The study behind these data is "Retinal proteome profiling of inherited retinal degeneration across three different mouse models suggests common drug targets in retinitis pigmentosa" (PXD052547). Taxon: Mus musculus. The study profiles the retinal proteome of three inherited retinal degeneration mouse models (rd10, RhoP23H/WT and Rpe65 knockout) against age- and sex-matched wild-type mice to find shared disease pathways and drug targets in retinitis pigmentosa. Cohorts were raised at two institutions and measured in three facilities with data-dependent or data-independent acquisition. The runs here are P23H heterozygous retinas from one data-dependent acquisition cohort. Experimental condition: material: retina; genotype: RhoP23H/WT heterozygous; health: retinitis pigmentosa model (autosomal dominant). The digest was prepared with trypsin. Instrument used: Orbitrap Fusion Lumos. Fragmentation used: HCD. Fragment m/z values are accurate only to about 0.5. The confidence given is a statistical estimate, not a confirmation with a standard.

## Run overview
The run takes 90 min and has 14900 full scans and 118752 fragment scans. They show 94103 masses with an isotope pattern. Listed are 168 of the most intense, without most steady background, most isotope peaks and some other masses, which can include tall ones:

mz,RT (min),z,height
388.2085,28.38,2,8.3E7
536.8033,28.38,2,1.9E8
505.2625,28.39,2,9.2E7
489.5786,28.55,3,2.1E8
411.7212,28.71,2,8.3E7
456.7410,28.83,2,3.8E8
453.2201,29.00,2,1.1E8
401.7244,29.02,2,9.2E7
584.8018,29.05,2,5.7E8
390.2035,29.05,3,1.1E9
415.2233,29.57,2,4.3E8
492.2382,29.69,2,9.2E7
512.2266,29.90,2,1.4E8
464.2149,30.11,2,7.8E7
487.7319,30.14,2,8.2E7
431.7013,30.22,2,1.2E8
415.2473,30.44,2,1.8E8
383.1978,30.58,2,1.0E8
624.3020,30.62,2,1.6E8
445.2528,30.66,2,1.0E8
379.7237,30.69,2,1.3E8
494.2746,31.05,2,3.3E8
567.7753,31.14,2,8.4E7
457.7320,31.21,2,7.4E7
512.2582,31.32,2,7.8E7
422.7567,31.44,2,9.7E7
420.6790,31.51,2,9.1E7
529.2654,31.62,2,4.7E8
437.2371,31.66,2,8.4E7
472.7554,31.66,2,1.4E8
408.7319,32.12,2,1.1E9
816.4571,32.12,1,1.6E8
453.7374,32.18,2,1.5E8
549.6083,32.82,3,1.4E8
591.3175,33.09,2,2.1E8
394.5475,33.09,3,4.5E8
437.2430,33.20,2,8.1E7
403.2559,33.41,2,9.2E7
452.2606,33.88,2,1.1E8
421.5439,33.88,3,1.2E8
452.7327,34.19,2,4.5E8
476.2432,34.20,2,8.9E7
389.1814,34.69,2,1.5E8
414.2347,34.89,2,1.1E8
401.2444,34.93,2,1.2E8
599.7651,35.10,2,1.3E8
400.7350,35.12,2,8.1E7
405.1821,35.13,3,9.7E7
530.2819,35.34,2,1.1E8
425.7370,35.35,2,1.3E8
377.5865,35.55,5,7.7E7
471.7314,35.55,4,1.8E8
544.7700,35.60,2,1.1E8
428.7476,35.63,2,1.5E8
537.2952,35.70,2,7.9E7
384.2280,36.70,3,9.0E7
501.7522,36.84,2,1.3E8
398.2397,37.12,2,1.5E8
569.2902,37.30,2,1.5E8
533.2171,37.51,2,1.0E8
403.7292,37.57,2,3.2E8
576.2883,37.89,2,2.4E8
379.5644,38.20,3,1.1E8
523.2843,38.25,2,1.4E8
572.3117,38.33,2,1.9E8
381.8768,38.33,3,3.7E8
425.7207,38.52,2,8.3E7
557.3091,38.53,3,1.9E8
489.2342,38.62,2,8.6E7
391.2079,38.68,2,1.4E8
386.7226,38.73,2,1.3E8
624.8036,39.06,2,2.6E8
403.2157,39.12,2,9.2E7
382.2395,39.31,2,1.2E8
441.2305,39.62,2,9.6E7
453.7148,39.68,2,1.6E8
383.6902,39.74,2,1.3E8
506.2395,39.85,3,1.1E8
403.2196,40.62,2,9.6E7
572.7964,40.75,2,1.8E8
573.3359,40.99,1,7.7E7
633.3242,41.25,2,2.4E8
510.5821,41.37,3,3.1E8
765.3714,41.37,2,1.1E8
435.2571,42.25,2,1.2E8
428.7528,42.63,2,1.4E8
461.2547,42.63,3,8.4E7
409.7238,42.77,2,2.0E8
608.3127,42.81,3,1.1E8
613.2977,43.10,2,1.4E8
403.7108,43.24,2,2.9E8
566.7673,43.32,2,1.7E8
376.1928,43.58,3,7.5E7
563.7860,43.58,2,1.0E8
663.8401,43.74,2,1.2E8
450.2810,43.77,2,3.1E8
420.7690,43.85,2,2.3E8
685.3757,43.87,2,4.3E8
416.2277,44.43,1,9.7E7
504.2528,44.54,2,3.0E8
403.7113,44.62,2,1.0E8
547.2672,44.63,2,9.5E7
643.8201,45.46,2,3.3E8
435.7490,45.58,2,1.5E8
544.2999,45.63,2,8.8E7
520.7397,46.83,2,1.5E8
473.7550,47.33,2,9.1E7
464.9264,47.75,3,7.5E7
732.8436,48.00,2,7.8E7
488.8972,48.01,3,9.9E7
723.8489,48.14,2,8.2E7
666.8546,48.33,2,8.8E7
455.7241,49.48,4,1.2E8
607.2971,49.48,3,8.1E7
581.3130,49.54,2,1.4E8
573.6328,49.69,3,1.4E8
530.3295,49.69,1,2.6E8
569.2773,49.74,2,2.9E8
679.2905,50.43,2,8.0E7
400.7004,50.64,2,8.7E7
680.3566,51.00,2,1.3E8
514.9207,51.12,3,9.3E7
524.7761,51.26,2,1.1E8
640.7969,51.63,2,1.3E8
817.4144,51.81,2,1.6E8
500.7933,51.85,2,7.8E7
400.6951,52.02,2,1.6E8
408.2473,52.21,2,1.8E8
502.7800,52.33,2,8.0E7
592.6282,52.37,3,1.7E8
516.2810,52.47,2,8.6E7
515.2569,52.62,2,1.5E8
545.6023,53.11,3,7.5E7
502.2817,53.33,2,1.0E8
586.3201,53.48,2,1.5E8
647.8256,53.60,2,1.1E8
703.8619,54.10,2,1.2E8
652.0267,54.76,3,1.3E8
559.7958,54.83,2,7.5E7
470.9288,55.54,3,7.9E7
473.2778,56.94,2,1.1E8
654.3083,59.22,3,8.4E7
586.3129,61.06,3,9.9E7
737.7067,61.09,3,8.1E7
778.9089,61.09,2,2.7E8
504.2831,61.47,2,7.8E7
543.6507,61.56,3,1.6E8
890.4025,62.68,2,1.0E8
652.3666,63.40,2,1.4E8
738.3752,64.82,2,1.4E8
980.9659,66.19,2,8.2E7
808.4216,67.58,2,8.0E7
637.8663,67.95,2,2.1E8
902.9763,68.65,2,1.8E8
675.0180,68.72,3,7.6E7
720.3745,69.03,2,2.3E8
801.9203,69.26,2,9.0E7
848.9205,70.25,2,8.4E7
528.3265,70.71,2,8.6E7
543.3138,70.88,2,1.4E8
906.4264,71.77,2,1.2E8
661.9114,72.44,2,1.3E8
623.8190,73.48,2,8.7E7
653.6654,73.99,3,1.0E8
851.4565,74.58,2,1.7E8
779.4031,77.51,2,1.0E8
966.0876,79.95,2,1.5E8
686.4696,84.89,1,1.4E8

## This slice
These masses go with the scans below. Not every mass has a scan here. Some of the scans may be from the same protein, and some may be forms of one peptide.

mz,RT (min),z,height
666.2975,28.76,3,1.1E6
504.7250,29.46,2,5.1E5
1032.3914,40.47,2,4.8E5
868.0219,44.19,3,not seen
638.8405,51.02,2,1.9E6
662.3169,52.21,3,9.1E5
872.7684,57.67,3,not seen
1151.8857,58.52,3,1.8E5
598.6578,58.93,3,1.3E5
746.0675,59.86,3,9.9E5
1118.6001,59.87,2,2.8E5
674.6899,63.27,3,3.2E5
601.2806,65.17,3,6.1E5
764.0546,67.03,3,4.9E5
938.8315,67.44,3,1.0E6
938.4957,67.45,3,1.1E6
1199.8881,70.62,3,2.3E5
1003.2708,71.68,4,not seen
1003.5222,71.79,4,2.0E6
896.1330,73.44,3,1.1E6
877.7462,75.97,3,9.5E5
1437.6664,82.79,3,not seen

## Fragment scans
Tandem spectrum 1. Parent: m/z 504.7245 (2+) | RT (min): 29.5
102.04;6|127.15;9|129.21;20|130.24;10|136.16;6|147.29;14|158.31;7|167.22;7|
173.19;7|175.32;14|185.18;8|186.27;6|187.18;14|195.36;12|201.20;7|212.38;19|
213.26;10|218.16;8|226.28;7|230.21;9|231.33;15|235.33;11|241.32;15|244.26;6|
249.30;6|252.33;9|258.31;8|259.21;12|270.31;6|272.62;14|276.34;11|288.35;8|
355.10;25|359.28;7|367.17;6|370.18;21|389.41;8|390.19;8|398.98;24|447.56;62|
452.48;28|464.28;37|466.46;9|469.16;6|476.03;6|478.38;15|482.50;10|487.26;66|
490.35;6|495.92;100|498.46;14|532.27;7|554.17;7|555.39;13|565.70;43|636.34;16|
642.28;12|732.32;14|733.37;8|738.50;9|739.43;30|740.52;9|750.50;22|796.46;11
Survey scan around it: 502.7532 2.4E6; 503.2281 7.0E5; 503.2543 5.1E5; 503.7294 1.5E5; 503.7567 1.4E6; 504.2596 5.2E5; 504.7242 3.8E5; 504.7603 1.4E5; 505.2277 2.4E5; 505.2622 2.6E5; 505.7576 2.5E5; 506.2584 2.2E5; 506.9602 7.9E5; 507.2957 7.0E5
Peak labels:
175.32 y1 +R
276.34 y2 +T
464.28 y4 +GM
565.70 y5 +T
636.34 y6 +A
750.50 y7 +N
259.21 b2 +EE
158.31 y1-NH3
258.31 y2-H2O
389.41 y3-H2O
241.32 b2-H2O
355.10 b3-H2O
102.04 a1
231.33 a2
495.92 precursor-H2O++
Putative peptide: EENATGMTR (prob. 0.99)
Source protein: N6-Methyl-AMP deaminase (Mapda, Q80SY6)

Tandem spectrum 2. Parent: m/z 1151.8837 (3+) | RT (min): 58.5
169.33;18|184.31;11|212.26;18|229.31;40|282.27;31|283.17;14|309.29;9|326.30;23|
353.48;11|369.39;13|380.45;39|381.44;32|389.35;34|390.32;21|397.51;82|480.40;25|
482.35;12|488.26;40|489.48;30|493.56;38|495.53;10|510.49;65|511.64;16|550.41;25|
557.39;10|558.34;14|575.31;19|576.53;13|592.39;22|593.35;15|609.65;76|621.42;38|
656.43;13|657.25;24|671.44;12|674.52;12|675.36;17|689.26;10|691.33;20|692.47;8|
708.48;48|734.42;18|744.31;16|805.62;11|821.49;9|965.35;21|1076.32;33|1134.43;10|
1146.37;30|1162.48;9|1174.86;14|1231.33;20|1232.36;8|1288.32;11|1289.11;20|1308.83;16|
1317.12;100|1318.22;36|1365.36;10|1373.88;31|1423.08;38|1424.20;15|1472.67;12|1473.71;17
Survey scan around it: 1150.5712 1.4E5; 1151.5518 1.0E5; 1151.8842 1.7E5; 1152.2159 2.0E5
Peak labels:
550.41 y4
621.42 y5 +A
734.42 y6 +L
805.62 y7 +A
1317.12 y24++
1373.88 y25++ +I
1423.08 y26++ +V
1472.67 y27++ +V
1076.32 y30+++ +PAI
229.31 b2 +NN
326.30 b3 +P
397.51 b4 +A
510.49 b5 +I
609.65 b6 +V
708.48 b7 +V
212.26 b2-NH3
309.29 b3-NH3
592.39 b6-NH3
369.39 a4
482.35 a5
821.49 b8 or y22+++
511.64 b5 iso1
Putative peptide: NNPAIVVIGNN[+0.9840]GQINYDHQNDGATQALASC[+57.0215]QR (prob. 0.30); else NNPAIVVIGNNGQINYDHQN[+0.9840]DGATQALASC[+57.0215]QR (prob. 0.15); else NNPAIVVIGNNGQIN[+0.9840]YDHQNDGATQALASC[+57.0215]QR (prob. 0.10); else NNPAIVVIGNNGQINYDHQ[+0.9840]NDGATQALASC[+57.0215]QR (prob. 0.10)
Localization is not certain.
Source protein: Protein ERGIC-53 (Lman1, Q9D0F3), if the peptide is right

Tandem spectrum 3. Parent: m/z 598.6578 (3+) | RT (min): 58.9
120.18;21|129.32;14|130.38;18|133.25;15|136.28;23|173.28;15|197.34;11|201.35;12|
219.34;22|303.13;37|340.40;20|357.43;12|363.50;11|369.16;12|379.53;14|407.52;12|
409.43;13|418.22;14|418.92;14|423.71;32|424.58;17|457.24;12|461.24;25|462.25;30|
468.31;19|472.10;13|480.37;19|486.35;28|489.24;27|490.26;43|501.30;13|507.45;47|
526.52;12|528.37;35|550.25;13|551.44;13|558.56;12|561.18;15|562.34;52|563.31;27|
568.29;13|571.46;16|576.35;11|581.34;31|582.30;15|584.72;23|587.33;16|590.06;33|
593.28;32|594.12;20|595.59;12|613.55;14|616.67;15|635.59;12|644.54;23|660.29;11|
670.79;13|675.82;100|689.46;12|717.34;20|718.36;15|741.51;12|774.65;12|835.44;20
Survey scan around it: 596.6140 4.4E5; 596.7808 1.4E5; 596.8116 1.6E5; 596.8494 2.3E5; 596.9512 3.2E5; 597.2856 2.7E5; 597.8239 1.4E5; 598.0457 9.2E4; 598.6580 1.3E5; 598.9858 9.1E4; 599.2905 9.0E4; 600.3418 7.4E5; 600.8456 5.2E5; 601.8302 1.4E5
Peak labels:
461.24 y4
562.34 y5 +T
835.44 y7 +C[+57.0215]L
418.22 y7++
644.54 y11++
507.45 b4
303.13 b5++ +P
717.34 b6 +L
423.71 b7++ +E
480.37 b8++ +L
489.24 b4-H2O
490.26 b4-NH3
Putative peptide: QHQIPLELC[+57.0215]LTSNIK (prob. 0.99)
Source protein: N6-Methyl-AMP deaminase (Mapda, Q80SY6)

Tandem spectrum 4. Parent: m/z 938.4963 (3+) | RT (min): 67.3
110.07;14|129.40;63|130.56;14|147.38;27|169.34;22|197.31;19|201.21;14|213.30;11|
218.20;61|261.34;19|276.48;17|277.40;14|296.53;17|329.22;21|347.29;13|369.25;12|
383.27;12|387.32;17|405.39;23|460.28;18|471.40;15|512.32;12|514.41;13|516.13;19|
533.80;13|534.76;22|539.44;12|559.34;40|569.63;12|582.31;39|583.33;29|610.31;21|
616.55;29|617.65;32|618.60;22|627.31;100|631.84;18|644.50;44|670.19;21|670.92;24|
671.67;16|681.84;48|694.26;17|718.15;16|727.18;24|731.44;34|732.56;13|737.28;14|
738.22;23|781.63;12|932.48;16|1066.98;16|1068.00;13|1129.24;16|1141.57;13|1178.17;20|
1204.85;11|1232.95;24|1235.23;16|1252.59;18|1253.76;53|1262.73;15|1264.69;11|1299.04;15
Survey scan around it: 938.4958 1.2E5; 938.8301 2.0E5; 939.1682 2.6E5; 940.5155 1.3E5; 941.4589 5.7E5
Peak labels:
147.38 y1 +K
218.20 y2 +A
347.29 y3 +E
460.28 y4 +L
559.34 y5 +V
731.44 y7 +GD
1252.59 y12
627.31 y12++
727.18 y14++ +LS
1141.57 y22++
405.39 b3 +KFE
737.28 b6 +QGF
369.25 b6++
533.80 b9++ +ITD
582.31 b10++ +P
1262.73 b11 +V
631.84 b11++
681.84 b12++ +V
738.22 b13++ +L
781.63 b14++ +S
1299.04 b24++
201.21 y2-NH3
329.22 y3-H2O
387.32 b3-H2O
110.07 immonium H
732.56 y7 iso1
Putative peptide: KFEQGFITDPVVLSPSHTVGDVLEAK (prob. 0.99)
Source protein: Inosine-5'-monophosphate dehydrogenase 1 (Impdh1, P50096)

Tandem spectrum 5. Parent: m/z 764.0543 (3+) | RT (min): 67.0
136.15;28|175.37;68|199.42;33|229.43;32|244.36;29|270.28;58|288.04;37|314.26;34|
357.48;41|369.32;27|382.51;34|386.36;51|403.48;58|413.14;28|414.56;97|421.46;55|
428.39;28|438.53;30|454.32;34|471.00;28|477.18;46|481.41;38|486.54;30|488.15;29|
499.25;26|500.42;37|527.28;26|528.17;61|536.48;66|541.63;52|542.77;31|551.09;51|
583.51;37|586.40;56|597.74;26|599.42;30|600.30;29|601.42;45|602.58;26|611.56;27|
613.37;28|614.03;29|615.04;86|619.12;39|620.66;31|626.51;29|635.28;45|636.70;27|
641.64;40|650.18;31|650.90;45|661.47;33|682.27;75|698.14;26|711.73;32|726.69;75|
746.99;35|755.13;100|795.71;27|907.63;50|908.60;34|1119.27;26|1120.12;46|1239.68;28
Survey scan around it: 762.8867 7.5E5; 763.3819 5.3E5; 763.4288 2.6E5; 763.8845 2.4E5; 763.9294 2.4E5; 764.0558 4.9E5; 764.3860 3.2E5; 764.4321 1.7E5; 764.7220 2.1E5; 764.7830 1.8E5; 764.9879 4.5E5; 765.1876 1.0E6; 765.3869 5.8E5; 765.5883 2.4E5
Peak labels:
175.37 y1 +R
421.46 y3 +FV
536.48 y4 +D
635.28 y5 +V
382.51 y6++ +Q
613.37 b6
486.54 b10++
551.09 b11++ +E
586.40 b12++ +A
615.04 b13++ +G
403.48 y3-H2O
795.71 b8-H2O
698.14 b15-H2O++
726.69 b7 or y21+++
Putative peptide: IGHGTFLSASEAGALDQVDFVR (prob. 0.99)
Source protein: N6-Methyl-AMP deaminase (Mapda, Q80SY6)

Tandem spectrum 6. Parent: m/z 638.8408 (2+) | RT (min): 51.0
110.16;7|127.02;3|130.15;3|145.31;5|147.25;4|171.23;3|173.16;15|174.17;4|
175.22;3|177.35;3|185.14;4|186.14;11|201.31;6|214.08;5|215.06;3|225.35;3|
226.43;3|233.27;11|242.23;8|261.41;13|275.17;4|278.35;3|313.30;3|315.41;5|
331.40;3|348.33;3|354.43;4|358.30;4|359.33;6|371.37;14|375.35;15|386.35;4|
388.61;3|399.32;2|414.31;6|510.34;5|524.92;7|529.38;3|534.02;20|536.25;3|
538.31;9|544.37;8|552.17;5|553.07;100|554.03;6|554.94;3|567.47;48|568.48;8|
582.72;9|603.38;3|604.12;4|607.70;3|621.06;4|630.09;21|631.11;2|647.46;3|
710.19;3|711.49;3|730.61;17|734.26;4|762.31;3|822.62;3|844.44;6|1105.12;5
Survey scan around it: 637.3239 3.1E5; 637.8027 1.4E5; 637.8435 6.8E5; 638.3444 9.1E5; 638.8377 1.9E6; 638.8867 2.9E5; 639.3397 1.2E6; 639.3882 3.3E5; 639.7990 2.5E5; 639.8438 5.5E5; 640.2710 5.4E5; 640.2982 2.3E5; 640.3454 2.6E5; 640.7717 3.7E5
Peak labels:
175.22 y1 +R
371.37 y3 +PV
567.47 y5 +PV
730.61 y6 +Y
553.07 y9++ +PYN
603.38 y10++ +T
173.16 b2 +AT
529.38 b5-H2O
145.31 a2
242.23 a3
630.09 precursor-H2O++
568.48 y5 iso1
Putative peptide: ATPYNYPVPVR (prob. 0.99)
Source protein: NADH dehydrogenase [ubiquinone] 1 alpha subcomplex subunit 3 (Ndufa3, Q9CQ91)

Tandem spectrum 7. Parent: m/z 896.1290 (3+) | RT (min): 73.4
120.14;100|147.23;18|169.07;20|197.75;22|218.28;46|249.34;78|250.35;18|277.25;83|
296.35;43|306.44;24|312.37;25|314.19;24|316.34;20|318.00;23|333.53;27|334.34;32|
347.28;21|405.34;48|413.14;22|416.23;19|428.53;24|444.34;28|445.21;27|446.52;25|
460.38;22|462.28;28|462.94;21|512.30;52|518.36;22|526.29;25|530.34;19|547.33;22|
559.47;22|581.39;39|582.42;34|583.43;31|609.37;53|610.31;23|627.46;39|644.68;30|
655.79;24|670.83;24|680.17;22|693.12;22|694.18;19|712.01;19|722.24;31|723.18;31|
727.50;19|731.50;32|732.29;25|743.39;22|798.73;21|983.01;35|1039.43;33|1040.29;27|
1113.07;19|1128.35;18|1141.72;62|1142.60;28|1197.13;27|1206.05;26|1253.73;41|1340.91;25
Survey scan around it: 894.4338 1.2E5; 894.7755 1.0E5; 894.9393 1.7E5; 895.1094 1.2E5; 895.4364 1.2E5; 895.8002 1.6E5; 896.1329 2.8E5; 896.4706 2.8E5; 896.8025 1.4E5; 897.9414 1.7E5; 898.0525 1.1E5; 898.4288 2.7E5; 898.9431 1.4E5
Peak labels: none made
Putative peptide: no reliable match

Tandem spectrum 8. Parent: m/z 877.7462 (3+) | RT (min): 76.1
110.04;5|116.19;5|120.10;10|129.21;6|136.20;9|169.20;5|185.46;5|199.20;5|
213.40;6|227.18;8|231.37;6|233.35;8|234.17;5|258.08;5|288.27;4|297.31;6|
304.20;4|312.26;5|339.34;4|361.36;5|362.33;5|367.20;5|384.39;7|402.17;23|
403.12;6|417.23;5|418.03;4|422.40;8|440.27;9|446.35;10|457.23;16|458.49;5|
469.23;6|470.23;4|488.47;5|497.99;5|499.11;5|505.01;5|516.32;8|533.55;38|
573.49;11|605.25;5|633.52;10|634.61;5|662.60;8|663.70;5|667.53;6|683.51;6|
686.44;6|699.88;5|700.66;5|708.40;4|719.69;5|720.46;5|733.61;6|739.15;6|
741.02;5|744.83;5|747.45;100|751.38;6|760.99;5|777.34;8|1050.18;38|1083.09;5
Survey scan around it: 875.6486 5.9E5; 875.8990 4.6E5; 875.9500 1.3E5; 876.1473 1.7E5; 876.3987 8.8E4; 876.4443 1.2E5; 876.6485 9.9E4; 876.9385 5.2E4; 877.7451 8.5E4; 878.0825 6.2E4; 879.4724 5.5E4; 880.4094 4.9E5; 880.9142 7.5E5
Peak labels: none made
Putative peptide: not identified

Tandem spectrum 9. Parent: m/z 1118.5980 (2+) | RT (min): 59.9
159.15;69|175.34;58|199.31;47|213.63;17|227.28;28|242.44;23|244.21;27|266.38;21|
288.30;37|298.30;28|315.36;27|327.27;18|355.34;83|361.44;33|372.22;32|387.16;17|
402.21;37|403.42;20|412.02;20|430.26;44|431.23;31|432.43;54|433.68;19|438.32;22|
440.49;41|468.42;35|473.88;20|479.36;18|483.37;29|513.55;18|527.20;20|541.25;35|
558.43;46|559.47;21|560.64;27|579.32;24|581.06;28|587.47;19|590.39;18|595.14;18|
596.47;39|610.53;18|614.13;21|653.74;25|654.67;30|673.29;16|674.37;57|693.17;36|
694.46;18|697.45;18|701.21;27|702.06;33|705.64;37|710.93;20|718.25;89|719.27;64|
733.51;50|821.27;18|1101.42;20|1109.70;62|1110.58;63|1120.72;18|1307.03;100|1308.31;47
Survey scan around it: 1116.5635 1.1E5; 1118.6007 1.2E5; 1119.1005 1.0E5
Peak labels:
175.34 y1 +R
288.30 y2 +L
587.47 y5 +LSV
674.37 y6 +S
821.27 y15++
227.28 b2 +LI
298.30 b3 +A
355.34 b4 +G
468.42 b5 +I
596.47 b6 +Q
733.51 b7 +H
513.55 y10-H2O++
199.31 a2
327.27 a4
1109.70 precursor-H2O++
Putative peptide: LIAGIQHGC[+57.0215]QDIGAQSLSVLR (prob. 0.99)
Source protein: Inosine-5'-monophosphate dehydrogenase 1 (Impdh1, P50096)

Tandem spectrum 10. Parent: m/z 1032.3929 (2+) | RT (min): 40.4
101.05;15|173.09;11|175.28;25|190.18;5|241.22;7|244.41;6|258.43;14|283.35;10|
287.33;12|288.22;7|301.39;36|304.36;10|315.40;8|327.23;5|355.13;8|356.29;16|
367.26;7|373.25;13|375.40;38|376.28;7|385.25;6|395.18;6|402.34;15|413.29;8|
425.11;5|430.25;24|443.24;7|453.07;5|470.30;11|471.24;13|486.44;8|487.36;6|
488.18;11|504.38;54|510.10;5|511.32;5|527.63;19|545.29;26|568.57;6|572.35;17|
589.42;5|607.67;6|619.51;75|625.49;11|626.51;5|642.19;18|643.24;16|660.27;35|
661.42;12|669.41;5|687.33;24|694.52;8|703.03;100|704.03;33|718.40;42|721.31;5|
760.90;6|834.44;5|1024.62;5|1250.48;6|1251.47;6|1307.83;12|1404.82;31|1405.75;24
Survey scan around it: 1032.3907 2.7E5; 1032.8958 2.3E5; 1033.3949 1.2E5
Peak labels:
175.28 y1 +R
304.36 y2 +E
375.40 y3 +A
504.38 y4 +E
619.51 y5 +D
718.40 y6 +V
1250.48 y10
1307.83 y11 +G
1404.82 y12 +P
703.03 y12++
173.09 b2 +GD
301.39 b3 +Q
430.25 b4 +E
545.29 b5 +D
660.27 b6 +D
287.33 y2-NH3
486.44 y4-H2O
283.35 b3-H2O
413.29 b4-NH3
642.19 b6-H2O
402.34 a4
376.28 y3 iso1
661.42 b6 iso1
1405.75 y12 iso1
Putative peptide: GDQEDDPGC[+57.0215]QEDVDEAER (prob. 0.99)
Source protein: Sodium/potassium/calcium exchanger 1 (Slc24a1, Q91WD8)

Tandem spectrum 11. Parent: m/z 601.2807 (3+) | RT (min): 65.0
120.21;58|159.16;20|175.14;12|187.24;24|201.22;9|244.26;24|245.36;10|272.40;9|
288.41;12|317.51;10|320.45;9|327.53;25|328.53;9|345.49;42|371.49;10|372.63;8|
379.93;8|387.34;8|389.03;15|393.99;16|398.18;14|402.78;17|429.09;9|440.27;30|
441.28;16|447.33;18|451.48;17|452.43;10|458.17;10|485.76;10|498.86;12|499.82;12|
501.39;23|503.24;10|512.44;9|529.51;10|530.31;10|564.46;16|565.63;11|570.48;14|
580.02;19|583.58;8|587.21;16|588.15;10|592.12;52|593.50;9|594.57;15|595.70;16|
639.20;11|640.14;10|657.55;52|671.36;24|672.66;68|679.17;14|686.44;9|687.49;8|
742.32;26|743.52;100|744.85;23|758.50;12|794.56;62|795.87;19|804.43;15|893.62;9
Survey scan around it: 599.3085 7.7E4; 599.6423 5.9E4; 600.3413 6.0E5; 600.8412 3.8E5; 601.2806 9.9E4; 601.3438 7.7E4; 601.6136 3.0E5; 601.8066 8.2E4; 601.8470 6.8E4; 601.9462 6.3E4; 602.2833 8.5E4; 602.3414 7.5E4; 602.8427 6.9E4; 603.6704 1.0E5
Peak labels:
175.14 y1 +R
501.39 y4 +RAV
657.55 y12++
686.44 y13++ +G
743.52 y15++ +GG
345.49 b9++ or y3
Putative peptide: AASSGGGSDAC[+57.0215]PEGPRAVR (prob. 0.90)
Source protein: Immediate early response gene 5 protein (Ier5, O89113)

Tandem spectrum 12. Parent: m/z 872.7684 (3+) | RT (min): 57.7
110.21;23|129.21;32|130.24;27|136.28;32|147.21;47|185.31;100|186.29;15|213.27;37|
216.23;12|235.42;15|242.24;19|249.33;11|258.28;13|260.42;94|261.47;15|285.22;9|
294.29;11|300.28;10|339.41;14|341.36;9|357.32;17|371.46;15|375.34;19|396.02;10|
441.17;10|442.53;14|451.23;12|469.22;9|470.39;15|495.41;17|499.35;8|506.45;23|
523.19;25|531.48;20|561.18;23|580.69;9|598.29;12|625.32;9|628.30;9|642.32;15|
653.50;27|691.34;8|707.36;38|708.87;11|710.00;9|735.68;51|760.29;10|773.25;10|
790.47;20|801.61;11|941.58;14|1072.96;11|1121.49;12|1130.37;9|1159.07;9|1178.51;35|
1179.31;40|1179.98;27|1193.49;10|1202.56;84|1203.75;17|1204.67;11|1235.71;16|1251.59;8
Peak labels:
147.21 y1 +K
260.42 y2 +I
375.34 y3 +D
506.45 y4 +M
653.50 y5 +F
790.47 y6 +H
396.02 y6++
707.36 y11++
941.58 y17++
628.30 y17+++
1159.07 y21++
1202.56 y22++ +S
213.27 b2 +LV
300.28 b3 +S
357.32 b4 +G
470.39 b5 +I
735.68 b7 +QH
1179.31 b22++
1235.71 b23++ +I
129.21 y1-H2O
242.24 y2-H2O
185.31 a2
110.21 immonium H
136.28 immonium Y
Putative peptide: LVSGIQHPGSAGVYETTQ[+0.9840]HFMDIK (prob. 0.95)
Source protein: Protein ERGIC-53 (Lman1, Q9D0F3)

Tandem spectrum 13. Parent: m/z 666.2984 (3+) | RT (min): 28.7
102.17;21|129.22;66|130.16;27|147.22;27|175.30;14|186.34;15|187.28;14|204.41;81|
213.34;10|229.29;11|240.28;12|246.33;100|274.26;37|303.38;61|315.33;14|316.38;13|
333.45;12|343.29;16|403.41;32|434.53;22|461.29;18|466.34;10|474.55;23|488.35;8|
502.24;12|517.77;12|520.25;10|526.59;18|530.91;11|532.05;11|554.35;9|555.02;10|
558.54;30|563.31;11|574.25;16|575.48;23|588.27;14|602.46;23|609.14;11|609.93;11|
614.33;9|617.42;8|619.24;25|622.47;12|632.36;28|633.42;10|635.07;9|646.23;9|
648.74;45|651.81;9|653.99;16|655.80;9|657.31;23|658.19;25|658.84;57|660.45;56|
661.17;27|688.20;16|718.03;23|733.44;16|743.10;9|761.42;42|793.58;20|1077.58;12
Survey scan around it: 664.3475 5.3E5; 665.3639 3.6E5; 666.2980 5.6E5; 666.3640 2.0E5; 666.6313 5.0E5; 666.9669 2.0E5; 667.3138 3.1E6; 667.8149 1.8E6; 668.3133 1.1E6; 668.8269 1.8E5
Peak labels:
147.22 y1 +K
204.41 y2 +G
333.45 y3 +E
434.53 y4 +T
563.31 y5 +E
793.58 y7 +ET
554.35 y10++ +GEK
619.24 y11++ +E
343.29 b3 +RGE
575.48 b5 +MT
632.36 b6 +G
761.42 b7 +E
718.03 b13++
129.22 a1 or y1-H2O
186.34 a2 or y2-H2O
315.33 a3 or y3-H2O
474.55 b9++ or b4
660.45 precursor-H2O+++
633.42 b6 iso1
Putative peptide: RGEMTGEEGEKETETEGK (prob. 0.99)
Source protein: Sodium/potassium/calcium exchanger 1 (Slc24a1, Q91WD8)

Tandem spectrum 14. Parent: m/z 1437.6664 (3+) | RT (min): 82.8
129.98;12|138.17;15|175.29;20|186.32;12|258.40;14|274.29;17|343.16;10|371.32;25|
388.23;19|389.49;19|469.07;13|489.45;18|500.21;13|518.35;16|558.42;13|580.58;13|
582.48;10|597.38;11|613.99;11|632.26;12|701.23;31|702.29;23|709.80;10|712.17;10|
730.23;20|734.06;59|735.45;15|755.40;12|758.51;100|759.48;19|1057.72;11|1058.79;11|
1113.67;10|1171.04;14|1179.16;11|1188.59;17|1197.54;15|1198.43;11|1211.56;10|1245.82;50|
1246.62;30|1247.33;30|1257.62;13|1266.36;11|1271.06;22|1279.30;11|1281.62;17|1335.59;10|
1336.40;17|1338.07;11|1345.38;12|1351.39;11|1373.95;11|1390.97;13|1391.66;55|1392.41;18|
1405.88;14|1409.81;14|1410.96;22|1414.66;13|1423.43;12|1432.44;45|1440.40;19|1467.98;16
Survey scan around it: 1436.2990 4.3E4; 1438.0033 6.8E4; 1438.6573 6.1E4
Peak labels:
175.29 y1 +R
274.29 y2 +V
388.23 y3 +N
701.23 y6 +PSE
758.51 y7 +G
1057.72 y10 +AVE
1257.62 y12 +AQ[+0.9840]
1467.98 y14 +PL
1279.30 y24++
1351.39 y37+++
518.35 b4
632.26 b5 +N
371.32 y3-NH3 or b3-H2O
759.48 y7 iso1
Putative peptide: EMQENDASM[+15.9949]QNVVFDYLHATAFQGTPLAQ[+0.9840]AVEGPSENVR (prob. 0.65); else EMQENDASM[+15.9949]QNVVFDYLHATAFQGTPLAQAVEGPSENVR isolated at M+1 (prob. 0.15)
The 1 Da shift has two readings: isotope or deamidation.
Source protein: Cytochrome b-c1 complex subunit 1, mitochondrial (Uqcrc1, Q9CZ13), if the peptide is right

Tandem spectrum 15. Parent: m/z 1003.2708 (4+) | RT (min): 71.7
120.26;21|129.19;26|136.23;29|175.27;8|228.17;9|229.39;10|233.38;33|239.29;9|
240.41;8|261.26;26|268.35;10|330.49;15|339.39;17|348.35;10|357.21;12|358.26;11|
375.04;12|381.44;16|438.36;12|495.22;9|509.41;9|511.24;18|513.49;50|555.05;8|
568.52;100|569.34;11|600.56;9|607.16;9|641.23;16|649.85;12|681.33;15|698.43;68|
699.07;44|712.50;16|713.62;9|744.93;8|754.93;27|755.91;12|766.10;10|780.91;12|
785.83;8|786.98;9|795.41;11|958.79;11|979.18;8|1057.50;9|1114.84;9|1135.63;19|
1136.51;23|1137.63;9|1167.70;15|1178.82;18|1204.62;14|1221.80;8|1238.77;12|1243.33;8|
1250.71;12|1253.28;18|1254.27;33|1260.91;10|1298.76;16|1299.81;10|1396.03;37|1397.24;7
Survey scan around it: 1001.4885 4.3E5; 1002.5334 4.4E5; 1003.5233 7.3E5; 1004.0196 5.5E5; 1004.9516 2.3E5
Peak labels:
175.27 y1 +R
513.49 y5
712.50 y7 +AK
438.36 y8++ +Y
1135.63 y10 +PY
1298.76 y11 +Y
1396.03 y12 +P
698.43 y12++
754.93 y13++ +L
1204.62 y21++
1253.28 y22++ +P
1167.70 y30+++
261.26 b2 +YP
348.35 b3 +S
511.24 b4 +Y
681.33 b6 +GL
795.41 b7 +N
1057.50 b18++
233.38 a2
568.52 y10++ or b5
120.26 immonium F
136.23 immonium Y
713.62 y7 iso1
1299.81 y11 iso1
Putative peptide: YPSYGLNYYQQKPVALINNQFLPYPYYAKPAAVR (prob. 0.99)
Source protein: Kappa-casein (CSN3, P02668, Bos taurus), a common contaminant

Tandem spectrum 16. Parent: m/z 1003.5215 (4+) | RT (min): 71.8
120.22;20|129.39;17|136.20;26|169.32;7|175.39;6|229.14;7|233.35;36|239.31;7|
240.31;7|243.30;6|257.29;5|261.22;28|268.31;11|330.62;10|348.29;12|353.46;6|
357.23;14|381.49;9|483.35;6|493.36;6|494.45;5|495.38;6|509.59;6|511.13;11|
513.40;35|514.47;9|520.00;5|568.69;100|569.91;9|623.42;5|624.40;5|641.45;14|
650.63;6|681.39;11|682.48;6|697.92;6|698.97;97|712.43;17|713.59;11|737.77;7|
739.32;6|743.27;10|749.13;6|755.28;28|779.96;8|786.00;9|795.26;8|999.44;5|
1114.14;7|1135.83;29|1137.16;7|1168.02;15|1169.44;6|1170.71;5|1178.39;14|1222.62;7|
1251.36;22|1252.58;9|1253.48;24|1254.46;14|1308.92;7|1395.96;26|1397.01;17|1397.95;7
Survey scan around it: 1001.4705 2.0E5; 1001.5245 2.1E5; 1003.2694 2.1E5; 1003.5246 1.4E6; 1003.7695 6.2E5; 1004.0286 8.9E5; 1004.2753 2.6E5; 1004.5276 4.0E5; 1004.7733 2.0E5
Peak labels:
175.39 y1 +R
513.40 y5
641.45 y6 +K
712.43 y7 +A
520.00 y9++ +YY
1135.83 y10 +P
568.69 y10++
1395.96 y12 +PY
755.28 y13++ +L
1253.48 y22++
261.22 b2 +YP
348.29 b3 +S
511.13 b4 +Y
681.39 b6 +GL
795.26 b7 +N
1114.14 b19++
1178.39 b20++ +Q
495.38 y5-H2O
623.42 y6-H2O
624.40 y6-NH3
243.30 b2-H2O
493.36 b4-H2O
233.35 a2
483.35 a4
120.22 immonium F
136.20 immonium Y
514.47 y5 iso1
682.48 b6 iso1
1397.01 y12 iso1
Putative peptide: YPSYGLNYYQQKPVALINNQFLPYPYYAKPAAVR isolated at M+1 (prob. 0.40); else YPSYGLNYYQQKPVALINNQ[+0.9840]FLPYPYYAKPAAVR (prob. 0.05); else YPSYGLNYYQQKPVALIN[+0.9840]NQFLPYPYYAKPAAVR (prob. 0.05); else YPSYGLNYYQQKPVALINN[+0.9840]QFLPYPYYAKPAAVR (prob. 0.05)
Source protein: Kappa-casein (CSN3, P02668, Bos taurus), a common contaminant, if the peptide is right

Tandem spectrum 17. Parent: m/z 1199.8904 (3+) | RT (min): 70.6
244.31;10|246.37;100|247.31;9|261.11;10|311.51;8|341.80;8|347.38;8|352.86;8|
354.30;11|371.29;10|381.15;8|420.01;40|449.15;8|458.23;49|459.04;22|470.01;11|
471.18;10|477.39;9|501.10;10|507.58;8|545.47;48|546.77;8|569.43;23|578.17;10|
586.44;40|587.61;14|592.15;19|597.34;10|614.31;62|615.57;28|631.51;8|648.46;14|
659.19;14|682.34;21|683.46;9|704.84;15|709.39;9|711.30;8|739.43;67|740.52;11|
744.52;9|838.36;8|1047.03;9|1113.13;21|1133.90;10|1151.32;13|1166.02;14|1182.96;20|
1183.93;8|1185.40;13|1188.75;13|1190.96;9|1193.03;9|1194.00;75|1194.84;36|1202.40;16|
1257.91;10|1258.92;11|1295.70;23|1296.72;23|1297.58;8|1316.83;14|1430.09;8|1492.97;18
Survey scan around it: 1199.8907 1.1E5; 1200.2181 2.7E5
Peak labels:
246.37 y2 +AR
458.23 y4 +PD
545.47 y5 +S
682.34 y6 +H
341.80 y6++
739.43 y7 +G
838.36 y8 +V
420.01 y8++
1316.83 y12
1257.91 y24++
1113.13 y32+++
261.11 b2 +FL
477.39 b4 +SE
614.31 b5 +H
711.30 b6 +P
592.15 b11++
1295.70 b12 +L
648.46 b12++
704.84 b13++ +L
1430.09 b27++
586.44 a5
1194.00 precursor-H2O+++
683.46 y6 iso1
740.52 y7 iso1
1296.72 b12 iso1
Putative peptide: FLSEHPGGEEVLLEQAGADATESFEDVGHSPDAR isolated at M+1 (prob. 0.90)
Source protein: Cytochrome b5 type B (Cyb5b, Q9CQX2)

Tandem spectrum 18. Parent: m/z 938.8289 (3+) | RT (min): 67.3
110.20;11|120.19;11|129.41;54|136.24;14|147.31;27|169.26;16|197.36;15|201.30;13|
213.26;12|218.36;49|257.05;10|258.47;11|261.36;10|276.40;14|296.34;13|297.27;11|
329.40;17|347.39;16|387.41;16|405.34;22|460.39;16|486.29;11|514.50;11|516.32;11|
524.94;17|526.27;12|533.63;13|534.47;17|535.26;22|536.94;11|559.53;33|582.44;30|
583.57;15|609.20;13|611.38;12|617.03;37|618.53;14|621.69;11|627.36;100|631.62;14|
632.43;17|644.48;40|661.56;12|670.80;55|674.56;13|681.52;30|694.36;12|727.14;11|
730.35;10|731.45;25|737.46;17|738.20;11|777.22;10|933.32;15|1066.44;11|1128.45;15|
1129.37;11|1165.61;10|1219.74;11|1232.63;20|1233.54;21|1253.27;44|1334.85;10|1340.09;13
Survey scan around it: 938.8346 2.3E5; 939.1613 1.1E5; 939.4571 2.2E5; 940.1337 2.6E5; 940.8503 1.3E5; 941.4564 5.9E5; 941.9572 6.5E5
Peak labels: none made
Putative peptide: no reliable match

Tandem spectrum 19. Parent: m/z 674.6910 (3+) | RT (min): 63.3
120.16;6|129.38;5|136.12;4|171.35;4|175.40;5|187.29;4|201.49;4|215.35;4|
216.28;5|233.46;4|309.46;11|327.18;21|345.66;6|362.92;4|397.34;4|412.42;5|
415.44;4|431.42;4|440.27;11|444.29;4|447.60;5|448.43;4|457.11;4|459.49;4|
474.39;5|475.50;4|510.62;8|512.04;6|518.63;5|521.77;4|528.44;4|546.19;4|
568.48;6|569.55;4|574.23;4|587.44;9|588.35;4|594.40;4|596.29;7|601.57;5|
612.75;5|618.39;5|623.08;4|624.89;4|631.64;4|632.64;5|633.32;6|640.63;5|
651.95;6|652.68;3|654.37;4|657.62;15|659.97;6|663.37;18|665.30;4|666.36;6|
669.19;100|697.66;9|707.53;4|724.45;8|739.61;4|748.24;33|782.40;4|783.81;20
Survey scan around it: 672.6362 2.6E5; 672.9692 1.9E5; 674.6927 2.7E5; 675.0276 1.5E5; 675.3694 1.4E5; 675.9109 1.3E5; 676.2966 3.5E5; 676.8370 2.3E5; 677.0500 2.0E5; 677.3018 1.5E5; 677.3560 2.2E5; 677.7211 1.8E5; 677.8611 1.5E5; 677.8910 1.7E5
Peak labels:
474.39 y4
587.44 y5 +L
724.45 y6 +H
697.66 y12++
748.24 y13++ +T
783.81 y14++ +A
216.28 b2 +QS
528.44 b5 +QLA
440.27 b4-NH3
327.18 b3-NH3 or y3-H2O
588.35 y5 iso1
Putative peptide: QSQLATEEIQGLHLELGR (prob. 0.99)
Source protein: Nectin-1 (Nectin1, A0A668KLC0)

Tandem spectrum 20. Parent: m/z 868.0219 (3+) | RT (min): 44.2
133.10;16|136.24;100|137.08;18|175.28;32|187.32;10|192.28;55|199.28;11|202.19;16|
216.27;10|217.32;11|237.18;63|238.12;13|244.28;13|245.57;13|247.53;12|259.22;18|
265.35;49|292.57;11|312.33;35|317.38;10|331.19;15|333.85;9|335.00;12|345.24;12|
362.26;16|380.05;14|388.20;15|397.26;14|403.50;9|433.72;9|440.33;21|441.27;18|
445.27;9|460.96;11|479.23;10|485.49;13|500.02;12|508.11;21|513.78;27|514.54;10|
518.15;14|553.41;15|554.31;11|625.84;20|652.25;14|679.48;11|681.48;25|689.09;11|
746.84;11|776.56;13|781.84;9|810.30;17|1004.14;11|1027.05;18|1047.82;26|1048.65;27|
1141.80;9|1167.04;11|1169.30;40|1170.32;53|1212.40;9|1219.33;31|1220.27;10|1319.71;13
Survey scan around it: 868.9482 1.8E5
Peak labels:
175.28 y1 +R
312.33 y2 +H
440.33 y3 +Q
553.41 y4 +L
681.48 y5 +Q
781.84 y12++
1004.14 y16++
1047.82 y17++ +S
1169.30 y19++ +DQ
1219.33 y20++ +T
265.35 b2 +YT
380.05 b3 +D
508.11 b4 +Q
652.25 b6 +SG
362.26 b3-H2O
237.18 a2
136.24 immonium Y
Putative peptide: YTDQSGEEEEDYESEEQLQHR isolated at M+1 (prob. 0.90)
Source protein: Ubiquinone biosynthesis protein COQ9, mitochondrial (Coq9, Q8K1Z0)

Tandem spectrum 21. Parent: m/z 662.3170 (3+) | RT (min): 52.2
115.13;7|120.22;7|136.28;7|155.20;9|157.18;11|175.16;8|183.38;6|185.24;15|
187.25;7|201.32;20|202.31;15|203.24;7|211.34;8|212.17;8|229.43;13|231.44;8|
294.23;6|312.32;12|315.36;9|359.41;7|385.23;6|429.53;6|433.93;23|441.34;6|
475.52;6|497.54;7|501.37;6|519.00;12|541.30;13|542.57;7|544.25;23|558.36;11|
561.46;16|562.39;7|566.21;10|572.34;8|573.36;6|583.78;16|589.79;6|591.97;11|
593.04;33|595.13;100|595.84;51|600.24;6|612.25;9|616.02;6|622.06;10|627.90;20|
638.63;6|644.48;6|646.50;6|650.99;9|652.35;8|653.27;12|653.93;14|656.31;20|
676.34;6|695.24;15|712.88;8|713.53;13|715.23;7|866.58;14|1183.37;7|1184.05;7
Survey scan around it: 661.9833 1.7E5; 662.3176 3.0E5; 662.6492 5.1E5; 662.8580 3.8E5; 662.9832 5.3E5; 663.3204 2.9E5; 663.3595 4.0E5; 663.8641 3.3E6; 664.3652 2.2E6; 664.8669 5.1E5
Peak labels:
175.16 y1 +R
561.46 y5
676.34 y6 +D
1183.37 y10
627.90 y11++ +A
595.13 y17+++
157.18 y1-H2O
600.24 b7-NH3
385.23 a5
544.25 y5-NH3 or y9++
656.31 precursor-H2O+++
120.22 immonium F
562.39 y5 iso1
Putative peptide: SNPGGFGIAPHC[+57.0215]LDEGTVR isolated at M+1 (prob. 0.85)
Source protein: Centromere protein V (Cenpv, Q9CXS4)

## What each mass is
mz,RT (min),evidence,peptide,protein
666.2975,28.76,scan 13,RGEMTGEEGEKETETEGK,Slc24a1
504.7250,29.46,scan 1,EENATGMTR,Mapda
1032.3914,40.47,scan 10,GDQEDDPGC[+57.0215]QEDVDEAER,Slc24a1
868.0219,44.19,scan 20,YTDQSGEEEEDYESEEQLQHR isolated at M+1,Coq9
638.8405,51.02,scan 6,ATPYNYPVPVR,Ndufa3
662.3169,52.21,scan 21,SNPGGFGIAPHC[+57.0215]LDEGTVR isolated at M+1,Cenpv
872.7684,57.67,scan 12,LVSGIQHPGSAGVYETTQ[+0.9840]HFMDIK,Lman1
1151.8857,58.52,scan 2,NNPAIVVIGNN[+0.9840]GQINYDHQNDGATQALASC[+57.0215]QR (only a guess),"Lman1, if the peptide is right"
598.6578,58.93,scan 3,QHQIPLELC[+57.0215]LTSNIK,Mapda
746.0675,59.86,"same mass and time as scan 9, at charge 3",LIAGIQHGC[+57.0215]QDIGAQSLSVLR,Impdh1
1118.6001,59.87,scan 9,LIAGIQHGC[+57.0215]QDIGAQSLSVLR,Impdh1
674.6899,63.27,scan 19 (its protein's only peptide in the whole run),QSQLATEEIQGLHLELGR,Nectin1 (rests on one peptide)
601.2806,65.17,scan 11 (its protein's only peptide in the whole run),AASSGGGSDAC[+57.0215]PEGPRAVR,Ier5 (rests on one peptide)
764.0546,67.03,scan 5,IGHGTFLSASEAGALDQVDFVR,Mapda
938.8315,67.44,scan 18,unknown,-
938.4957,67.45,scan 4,KFEQGFITDPVVLSPSHTVGDVLEAK,Impdh1
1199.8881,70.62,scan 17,FLSEHPGGEEVLLEQAGADATESFEDVGHSPDAR isolated at M+1,Cyb5b
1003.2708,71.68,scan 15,YPSYGLNYYQQKPVALINNQFLPYPYYAKPAAVR,"CSN3 of Bos taurus, a contaminant"
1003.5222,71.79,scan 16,YPSYGLNYYQQKPVALINNQFLPYPYYAKPAAVR isolated at M+1 (only a guess),"CSN3 of Bos taurus, a contaminant, if the peptide is right"
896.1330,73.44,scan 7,unknown,-
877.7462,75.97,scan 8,unknown,-
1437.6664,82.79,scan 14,EMQENDASM[+15.9949]QNVVFDYLHATAFQGTPLAQ[+0.9840]AVEGPSENVR (uncertain),"Uqcrc1, if the peptide is right"

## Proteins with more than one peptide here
- Scans 1, 3 and 5: 3 peptides of N6-Methyl-AMP deaminase (Mapda, Q80SY6). These scans cover residues 109-117 and 229-265 of its 360 residues.
- Scans 4 and 9: 2 peptides of Inosine-5'-monophosphate dehydrogenase 1 (Impdh1, P50096). These scans cover residues 109-134 and 460-480 of its 514 residues.
- Scans 10 and 13: 2 peptides of Sodium/potassium/calcium exchanger 1 (Slc24a1, Q91WD8). These scans cover residues 701-736 of its 1130 residues.